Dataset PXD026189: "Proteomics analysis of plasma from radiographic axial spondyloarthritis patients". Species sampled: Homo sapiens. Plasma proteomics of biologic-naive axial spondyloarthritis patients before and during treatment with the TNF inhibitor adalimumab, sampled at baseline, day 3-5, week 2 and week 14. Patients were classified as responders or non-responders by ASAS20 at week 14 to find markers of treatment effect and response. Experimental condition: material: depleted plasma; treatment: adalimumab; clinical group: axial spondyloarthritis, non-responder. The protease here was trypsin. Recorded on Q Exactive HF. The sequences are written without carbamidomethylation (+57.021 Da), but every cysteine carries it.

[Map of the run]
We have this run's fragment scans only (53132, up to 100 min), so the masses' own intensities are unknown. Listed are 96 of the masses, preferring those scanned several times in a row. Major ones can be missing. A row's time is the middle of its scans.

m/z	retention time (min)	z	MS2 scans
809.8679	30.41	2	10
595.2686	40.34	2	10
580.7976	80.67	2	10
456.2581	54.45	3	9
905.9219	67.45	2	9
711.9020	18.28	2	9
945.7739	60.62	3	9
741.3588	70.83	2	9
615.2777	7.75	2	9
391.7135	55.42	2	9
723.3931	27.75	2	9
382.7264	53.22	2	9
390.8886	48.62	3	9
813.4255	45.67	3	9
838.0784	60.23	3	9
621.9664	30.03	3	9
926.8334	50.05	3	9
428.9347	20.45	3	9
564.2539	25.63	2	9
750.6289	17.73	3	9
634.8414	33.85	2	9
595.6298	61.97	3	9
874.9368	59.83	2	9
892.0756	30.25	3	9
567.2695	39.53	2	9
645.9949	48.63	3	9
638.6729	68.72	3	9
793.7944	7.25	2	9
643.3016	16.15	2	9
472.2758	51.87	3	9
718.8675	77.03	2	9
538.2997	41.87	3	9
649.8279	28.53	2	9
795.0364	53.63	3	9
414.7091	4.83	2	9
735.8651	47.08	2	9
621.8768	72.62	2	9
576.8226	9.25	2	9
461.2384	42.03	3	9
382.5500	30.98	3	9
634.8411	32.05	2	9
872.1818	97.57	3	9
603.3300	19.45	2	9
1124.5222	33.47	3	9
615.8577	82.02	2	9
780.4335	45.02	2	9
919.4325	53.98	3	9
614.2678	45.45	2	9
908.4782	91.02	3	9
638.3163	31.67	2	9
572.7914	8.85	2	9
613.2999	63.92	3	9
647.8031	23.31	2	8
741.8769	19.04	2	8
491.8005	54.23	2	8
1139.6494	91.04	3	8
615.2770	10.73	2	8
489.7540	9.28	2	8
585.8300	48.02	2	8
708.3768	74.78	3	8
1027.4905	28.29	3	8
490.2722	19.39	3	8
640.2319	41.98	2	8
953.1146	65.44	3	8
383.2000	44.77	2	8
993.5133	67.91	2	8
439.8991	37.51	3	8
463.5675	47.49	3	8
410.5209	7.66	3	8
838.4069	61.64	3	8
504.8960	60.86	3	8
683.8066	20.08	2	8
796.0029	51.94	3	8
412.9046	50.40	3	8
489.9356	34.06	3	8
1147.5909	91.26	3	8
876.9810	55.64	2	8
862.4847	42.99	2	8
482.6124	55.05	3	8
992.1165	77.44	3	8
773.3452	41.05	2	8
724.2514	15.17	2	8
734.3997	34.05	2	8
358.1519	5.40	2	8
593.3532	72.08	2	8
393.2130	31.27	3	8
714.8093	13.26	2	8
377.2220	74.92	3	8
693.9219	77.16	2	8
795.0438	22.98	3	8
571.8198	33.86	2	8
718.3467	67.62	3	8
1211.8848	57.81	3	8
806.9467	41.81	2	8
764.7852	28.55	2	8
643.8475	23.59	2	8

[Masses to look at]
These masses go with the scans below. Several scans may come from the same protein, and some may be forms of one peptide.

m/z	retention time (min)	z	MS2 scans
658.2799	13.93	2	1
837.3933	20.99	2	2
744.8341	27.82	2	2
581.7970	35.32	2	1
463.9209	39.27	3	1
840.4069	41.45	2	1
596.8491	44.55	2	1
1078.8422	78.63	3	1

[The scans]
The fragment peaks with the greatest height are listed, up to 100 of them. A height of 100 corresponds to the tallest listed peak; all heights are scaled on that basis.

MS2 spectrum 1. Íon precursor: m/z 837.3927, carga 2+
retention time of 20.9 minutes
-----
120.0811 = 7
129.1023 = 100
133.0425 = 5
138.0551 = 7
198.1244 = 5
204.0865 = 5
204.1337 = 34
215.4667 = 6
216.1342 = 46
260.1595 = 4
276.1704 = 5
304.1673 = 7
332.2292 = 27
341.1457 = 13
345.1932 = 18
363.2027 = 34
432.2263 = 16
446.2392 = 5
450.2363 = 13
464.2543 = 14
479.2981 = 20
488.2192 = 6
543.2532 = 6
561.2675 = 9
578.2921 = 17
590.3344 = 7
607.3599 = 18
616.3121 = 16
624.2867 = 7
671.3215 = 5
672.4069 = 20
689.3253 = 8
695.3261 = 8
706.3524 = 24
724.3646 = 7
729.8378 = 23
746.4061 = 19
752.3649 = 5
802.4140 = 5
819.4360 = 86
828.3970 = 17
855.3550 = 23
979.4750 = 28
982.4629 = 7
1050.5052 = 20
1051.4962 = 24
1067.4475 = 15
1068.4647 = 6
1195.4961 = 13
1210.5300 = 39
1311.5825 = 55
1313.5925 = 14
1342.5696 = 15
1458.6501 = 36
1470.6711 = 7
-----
What each peak is: y2+ +GK at 204.1337, y3+ +K at 332.2292, y4+ +F at 479.2981, y5+ +Q at 607.3599, y7+ +PD at 819.4360, y8+ +C at 979.4750, y9+ +A at 1050.5052, y10+ +C at 1210.5300, y11+ +T at 1311.5825, y12+ +F at 1458.6501, y12++ at 729.8378, b2+ +SK at 216.1342, b3+ +F at 363.2027, b4+ +T at 464.2543, b5+ +C at 624.2867, b6+ +A at 695.3261, b7+ +C at 855.3550, b9+ +PD at 1067.4475, b10+ +Q at 1195.4961, b11+ +F at 1342.5696, b12+ +K at 1470.6711, y1-H2O+ at 129.1023, y5-NH3+ at 590.3344, y7-NH3+ at 802.4140, b2-H2O+ at 198.1244, b3-H2O+ at 345.1932, b4-H2O+ at 446.2392, parent-H2O++ at 828.3970, internal KF at 276.1704, internal PDQ at 341.1457, internal PDQF at 488.2192, internal PDQFK at 616.3121, immonium F at 120.0811, immonium C(cam) at 133.0425
Possible peptides: {"SKFTCACPDQFKGK": 0.99}
Source protein: Factor VII-activating protease (HABP2, Q14520)

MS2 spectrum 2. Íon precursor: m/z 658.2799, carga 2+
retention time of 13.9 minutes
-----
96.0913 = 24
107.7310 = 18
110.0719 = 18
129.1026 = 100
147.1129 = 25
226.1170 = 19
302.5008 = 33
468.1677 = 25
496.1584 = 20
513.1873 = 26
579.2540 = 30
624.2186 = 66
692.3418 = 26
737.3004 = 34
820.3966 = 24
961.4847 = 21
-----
What each peak is: y1+ +K at 147.1129, y5+ at 579.2540, y6+ +I at 692.3418, y7+ +Q at 820.3966, b4+ at 496.1584, b5+ +Q at 624.2186, b6+ +I at 737.3004, y1-H2O+ at 129.1026, a4+ at 468.1677, internal CSHQ at 513.1873, immonium H at 110.0719
Possible peptides: {"[Gln->pyro-Glu]-QCSHQISACNK": 0.90}
Source protein: Coagulation factor XI (F11, P03951)

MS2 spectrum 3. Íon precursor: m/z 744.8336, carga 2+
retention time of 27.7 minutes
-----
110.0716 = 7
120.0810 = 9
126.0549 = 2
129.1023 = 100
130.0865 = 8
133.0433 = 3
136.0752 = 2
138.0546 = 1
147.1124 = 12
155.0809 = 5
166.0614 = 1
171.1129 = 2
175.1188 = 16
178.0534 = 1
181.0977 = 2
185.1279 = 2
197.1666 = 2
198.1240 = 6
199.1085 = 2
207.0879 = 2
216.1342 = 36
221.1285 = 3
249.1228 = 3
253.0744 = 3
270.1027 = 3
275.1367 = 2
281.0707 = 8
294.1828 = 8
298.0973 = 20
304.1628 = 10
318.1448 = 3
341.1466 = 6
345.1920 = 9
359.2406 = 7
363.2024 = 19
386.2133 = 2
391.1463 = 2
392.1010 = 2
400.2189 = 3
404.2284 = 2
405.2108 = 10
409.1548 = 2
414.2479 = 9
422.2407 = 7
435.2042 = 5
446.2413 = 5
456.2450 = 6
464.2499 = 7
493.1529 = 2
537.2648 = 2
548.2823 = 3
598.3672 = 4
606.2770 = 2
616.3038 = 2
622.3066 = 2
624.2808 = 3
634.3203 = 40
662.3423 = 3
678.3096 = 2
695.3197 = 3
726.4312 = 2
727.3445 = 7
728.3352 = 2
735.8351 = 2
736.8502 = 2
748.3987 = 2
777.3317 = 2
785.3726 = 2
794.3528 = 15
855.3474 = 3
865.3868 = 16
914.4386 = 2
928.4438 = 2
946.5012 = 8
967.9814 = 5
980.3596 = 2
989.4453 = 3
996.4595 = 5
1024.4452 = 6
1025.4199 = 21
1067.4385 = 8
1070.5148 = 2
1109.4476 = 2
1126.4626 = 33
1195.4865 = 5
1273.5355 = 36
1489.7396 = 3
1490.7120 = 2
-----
Relative to scan 1, this peptide measures about 185.12 Da lighter. Shared peaks include scan 1's b2+, b3+, b4+, b5+, b6+, b7+, b9+ and b10+. Moved by the same mass: that scan's y3+ to 147.1124 (y1+ here), y4+ to 294.1828 (y2+ here), y5+ to 422.2407 (y3+ here), y7+ to 634.3203 (y5+ here), y8+ to 794.3528 (y6+ here).
What each peak is: y1+ +K at 147.1124, y2+ +F at 294.1828, y3+ +Q at 422.2407, y4+ +D at 537.2648, y5+ +P at 634.3203, y6+ +C at 794.3528, y7+ +A at 865.3868, y8+ +C at 1025.4199, y9+ +T at 1126.4626, y10+ +F at 1273.5355, b2+ +SK at 216.1342, b3+ +F at 363.2024, b4+ +T at 464.2499, b5+ +C at 624.2808, b6+ +A at 695.3197, b7+ +C at 855.3474, b9+ +PD at 1067.4385, b10+ +Q at 1195.4865, y1-H2O+ at 129.1023, y1-NH3+ at 130.0865, y3-H2O+ at 404.2284, y3-NH3+ at 405.2108, y5-H2O+ at 616.3038, y6-NH3+ at 777.3317, y9-NH3+ at 1109.4476, b2-H2O+ at 198.1240, b2-NH3+ at 199.1085, b3-H2O+ at 345.1920, b4-H2O+ at 446.2413, b5-H2O+ at 606.2770, parent-H2O++ at 735.8351, internal FT-CO at 221.1285, internal FT at 249.1228, internal PDQ at 341.1466, internal FTC-H2O at 391.1463, internal FTC at 409.1548, internal TCAC at 493.1529, immonium F at 120.0810, immonium C(cam) at 133.0433
Possible peptides: {"SKFTCACPDQFK": 0.99}
Source protein: Factor VII-activating protease (HABP2, Q14520)
Looks chimeric with: CHPGYKPTTDEPTTVICQK, 3+, precursor 744.69. Ions: b2+ at 298.0973, y3+ at 435.2042, y4+ at 548.2823, y6+ at 748.3987, y8+ at 946.5012

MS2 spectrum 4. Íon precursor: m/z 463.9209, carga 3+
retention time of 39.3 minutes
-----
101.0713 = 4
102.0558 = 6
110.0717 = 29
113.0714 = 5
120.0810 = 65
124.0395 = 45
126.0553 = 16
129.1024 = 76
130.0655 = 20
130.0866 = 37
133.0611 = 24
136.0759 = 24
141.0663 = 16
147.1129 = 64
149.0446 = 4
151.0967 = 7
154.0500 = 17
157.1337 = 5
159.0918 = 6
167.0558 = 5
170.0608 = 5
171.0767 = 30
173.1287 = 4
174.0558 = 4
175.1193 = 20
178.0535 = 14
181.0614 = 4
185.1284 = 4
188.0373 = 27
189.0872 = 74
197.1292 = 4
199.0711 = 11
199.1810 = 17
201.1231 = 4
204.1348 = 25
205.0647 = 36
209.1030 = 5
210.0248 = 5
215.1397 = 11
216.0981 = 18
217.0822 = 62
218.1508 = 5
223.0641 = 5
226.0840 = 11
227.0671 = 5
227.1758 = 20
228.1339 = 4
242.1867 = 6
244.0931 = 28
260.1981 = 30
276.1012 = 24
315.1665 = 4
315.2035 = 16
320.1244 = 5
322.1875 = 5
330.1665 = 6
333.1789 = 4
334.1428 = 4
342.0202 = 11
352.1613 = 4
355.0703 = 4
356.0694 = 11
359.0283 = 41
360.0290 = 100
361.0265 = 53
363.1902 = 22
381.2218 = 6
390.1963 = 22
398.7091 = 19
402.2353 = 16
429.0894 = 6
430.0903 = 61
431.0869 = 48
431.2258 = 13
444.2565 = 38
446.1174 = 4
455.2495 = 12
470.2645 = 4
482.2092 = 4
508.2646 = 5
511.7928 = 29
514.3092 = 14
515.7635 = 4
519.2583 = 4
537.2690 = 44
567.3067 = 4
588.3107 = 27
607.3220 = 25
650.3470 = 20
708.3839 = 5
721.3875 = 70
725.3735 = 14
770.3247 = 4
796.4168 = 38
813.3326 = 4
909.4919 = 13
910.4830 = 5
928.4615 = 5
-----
What each peak is: nothing assigned
Possible peptides: unidentified

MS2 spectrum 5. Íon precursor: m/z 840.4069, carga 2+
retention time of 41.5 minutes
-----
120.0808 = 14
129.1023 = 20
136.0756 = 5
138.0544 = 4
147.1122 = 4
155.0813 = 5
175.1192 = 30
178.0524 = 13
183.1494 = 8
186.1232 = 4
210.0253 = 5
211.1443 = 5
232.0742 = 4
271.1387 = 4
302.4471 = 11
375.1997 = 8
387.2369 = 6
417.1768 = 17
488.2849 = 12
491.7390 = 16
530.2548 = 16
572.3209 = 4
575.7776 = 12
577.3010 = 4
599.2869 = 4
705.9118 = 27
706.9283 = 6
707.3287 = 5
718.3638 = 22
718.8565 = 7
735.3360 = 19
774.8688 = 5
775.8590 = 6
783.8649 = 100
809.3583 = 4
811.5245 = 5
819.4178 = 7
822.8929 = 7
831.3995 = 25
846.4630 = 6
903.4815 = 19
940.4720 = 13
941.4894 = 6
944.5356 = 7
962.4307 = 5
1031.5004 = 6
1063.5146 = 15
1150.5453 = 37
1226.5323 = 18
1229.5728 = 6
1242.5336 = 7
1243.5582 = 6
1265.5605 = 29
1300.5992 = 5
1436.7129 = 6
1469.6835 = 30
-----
What each peak is: y1+ +R at 175.1192, y3+ +AE at 375.1997, y4+ +I at 488.2849, y6+ +TE at 718.3638, y7+ +K at 846.4630, y8+ +G at 903.4815, y9+ +C at 1063.5146, y10+ +S at 1150.5453, y10++ at 575.7776, y11+ +D at 1265.5605, y13+ +GF at 1469.6835, y13++ at 735.3360, y14++ +P at 783.8649, b2+ +LP at 211.1443, b5+ +GFD at 530.2548, b9+ at 962.4307, y14-H2O++ at 774.8688, b6-H2O+ at 599.2869, a2+ at 183.1494, parent-H2O++ at 831.3995, internal PG at 155.0813, internal GK at 186.1232, internal PGFD at 417.1768, immonium F at 120.0808
Possible peptides: {"LPGFDSCGKTEIAER": 0.99}
Source protein: Factor VII-activating protease (HABP2, Q14520)

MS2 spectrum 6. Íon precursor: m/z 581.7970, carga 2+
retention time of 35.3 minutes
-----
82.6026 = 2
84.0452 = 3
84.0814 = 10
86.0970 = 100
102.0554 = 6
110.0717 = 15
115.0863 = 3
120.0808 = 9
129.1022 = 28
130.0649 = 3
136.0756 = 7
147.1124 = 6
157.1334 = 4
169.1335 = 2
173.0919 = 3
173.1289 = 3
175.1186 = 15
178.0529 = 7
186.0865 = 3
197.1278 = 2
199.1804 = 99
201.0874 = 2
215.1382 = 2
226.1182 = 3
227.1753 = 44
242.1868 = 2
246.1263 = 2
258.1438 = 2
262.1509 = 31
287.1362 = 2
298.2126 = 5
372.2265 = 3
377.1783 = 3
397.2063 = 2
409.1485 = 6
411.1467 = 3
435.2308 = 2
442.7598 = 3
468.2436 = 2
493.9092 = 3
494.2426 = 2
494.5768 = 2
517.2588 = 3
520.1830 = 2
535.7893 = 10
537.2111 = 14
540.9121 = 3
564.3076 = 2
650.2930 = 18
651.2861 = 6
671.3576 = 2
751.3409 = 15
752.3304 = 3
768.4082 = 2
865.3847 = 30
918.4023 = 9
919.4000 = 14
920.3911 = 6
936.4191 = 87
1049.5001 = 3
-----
What each peak is: y1+ +R at 175.1186, y2+ +S at 262.1509, y3+ +N[Deamidated] at 377.1783, y4+ +C at 537.2111, y5+ +L at 650.2930, y6+ +T at 751.3409, y7+ +N at 865.3847, y8+ +A at 936.4191, y9+ +I at 1049.5001, b2+ +LI at 227.1753, b3+ +A at 298.2126, y4-NH3+ at 520.1830, y8-H2O+ at 918.4023, y8-NH3+ at 919.4000, b7-H2O+ at 768.4082, a2+ at 199.1804, internal AN at 186.0865, internal TL-H2O at 197.1278, internal TL at 215.1382, internal ANT at 287.1362, immonium L/I at 86.0970
Possible peptides: {"LIANTLCN[Deamidated]SR": 0.99}
Source protein: Factor VII-activating protease (HABP2, Q14520)

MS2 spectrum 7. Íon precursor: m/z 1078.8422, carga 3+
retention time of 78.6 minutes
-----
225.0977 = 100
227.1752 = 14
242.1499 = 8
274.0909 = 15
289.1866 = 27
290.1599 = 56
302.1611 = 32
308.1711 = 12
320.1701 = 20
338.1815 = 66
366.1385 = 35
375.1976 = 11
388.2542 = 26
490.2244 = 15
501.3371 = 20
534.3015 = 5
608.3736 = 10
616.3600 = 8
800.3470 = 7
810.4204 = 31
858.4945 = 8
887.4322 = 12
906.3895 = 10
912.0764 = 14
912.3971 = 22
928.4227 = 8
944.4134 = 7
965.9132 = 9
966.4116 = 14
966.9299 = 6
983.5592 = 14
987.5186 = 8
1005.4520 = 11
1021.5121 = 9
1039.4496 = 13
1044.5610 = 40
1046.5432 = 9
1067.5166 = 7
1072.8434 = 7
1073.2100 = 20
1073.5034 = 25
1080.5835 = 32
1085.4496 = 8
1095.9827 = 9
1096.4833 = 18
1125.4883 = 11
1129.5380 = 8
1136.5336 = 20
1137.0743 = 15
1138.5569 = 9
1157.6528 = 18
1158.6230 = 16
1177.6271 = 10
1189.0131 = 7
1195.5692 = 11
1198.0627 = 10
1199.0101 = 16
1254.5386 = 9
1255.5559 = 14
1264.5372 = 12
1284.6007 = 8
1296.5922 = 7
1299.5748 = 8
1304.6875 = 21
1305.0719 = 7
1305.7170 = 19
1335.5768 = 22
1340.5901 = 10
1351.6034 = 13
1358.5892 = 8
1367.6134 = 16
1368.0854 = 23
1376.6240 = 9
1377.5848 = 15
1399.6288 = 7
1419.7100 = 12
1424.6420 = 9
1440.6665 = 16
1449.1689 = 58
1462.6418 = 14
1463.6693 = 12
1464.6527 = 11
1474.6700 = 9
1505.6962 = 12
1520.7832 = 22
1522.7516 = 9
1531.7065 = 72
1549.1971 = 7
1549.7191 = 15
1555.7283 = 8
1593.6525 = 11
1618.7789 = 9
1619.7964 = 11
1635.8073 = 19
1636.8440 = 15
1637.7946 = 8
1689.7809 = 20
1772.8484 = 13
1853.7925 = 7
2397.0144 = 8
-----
What each peak is: y3+ +AAK at 289.1866, y4+ +V at 388.2542, y5+ +I at 501.3371, y6+ +D at 616.3600, y8+ +EL at 858.4945, y9+ +E at 987.5186, y10+ +G at 1044.5610, y11+ +L at 1157.6528, y12+ +F at 1304.6875, y13+ +D at 1419.7100, y14+ +T at 1520.7832, y15+ +D at 1635.8073, y16+ +H at 1772.8484, y25++ at 1449.1689, y26++ +I at 1505.6962, b2+ +HS at 225.0977, b3+ +I at 338.1815, b5+ +PV at 534.3015, b11+ at 1299.5748, b12+ +Y at 1462.6418, b13++ +H at 800.3470, b16++ +DTD at 965.9132, b17++ +F at 1039.4496, b18++ +L at 1095.9827, b20++ +GE at 1189.0131, b23++ +ELD at 1367.6134, y15-NH3+ at 1618.7789, y25-NH3++ at 1440.6665, b3-H2O+ at 320.1701, b23-H2O++ at 1358.5892, b25-H2O++ at 1464.6527, parent-H2O+++ at 1072.8434, internal VAA at 242.1499, b16++ iso1 at 966.4116, b18++ iso1 at 1096.4833
Possible peptides: {"HSIPVFCHSSFYHDTDFLGEELDIVAAK": 0.99}
Source protein: Coagulation factor XI (F11, P03951)

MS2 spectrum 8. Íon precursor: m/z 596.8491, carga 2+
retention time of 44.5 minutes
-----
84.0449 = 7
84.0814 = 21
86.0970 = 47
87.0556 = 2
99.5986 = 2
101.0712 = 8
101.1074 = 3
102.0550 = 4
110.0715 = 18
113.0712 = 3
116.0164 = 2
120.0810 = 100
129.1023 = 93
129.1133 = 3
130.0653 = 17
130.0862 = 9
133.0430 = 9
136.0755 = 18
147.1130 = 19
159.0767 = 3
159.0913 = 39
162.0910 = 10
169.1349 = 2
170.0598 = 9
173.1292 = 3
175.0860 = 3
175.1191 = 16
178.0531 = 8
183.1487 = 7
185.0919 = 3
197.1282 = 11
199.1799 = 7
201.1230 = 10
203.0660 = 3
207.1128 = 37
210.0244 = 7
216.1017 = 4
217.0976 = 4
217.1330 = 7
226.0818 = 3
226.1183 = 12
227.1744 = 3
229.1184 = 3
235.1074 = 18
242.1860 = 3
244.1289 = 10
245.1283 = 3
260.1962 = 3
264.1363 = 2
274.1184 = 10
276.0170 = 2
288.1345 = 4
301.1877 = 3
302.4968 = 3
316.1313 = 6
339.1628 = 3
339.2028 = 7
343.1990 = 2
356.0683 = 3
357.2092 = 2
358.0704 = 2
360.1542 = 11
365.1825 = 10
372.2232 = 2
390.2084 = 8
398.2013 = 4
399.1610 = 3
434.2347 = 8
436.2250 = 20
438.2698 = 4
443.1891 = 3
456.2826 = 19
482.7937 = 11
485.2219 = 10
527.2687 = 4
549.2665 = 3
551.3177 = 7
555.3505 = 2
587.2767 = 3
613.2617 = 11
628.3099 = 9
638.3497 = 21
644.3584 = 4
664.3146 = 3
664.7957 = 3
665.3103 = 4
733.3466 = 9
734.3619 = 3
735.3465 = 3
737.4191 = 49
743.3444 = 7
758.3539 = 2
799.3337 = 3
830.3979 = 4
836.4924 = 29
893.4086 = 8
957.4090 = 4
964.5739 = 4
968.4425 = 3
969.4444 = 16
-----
What each peak is: y1+ +K at 147.1130, y2+ +L at 260.1962, y5+ +GFS at 551.3177, y6+ +S at 638.3497, y7+ +V at 737.4191, y8+ +V at 836.4924, y9+ +K at 964.5739, y9++ at 482.7937, b2+ +LD at 229.1184, b3+ +K at 357.2092, b4+ +V at 456.2826, b5+ +V at 555.3505, y1-H2O+ at 129.1023, y1-NH3+ at 130.0862, y2-H2O+ at 242.1860, b3-H2O+ at 339.2028, b4-H2O+ at 438.2698, a2+ at 201.1230, internal VSG-H2O at 226.1183, internal VSG at 244.1289, internal DKV at 343.1990, immonium K-NH3 at 84.0814, immonium L/I at 86.0970, immonium K at 101.1074, immonium F at 120.0810
Possible peptides: {"LDKVVSGFSLK": 0.99}
Source protein: Coagulation factor XI (F11, P03951)

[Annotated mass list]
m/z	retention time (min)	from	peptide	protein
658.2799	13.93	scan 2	[Gln->pyro-Glu]-QCSHQISACNK	F11
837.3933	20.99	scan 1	SKFTCACPDQFKGK	HABP2
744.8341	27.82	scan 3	SKFTCACPDQFK	HABP2
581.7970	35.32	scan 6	LIANTLCN[Deamidated]SR	HABP2
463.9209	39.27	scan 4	unlabelled	-
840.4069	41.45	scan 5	LPGFDSCGKTEIAER	HABP2
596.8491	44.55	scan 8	LDKVVSGFSLK	F11
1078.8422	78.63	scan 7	HSIPVFCHSSFYHDTDFLGEELDIVAAK	F11

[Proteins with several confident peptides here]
- Scans 1, 3, 5 and 6: 4 peptides of Factor VII-activating protease (HABP2, Q14520). These scans cover residues 172-185, 295-309 and 471-480 of its 560 residues.
- Scans 2, 7 and 8: 3 peptides of Coagulation factor XI (F11, P03951). These scans cover residues 102-112, 181-191 and 285-312 of its 625 residues.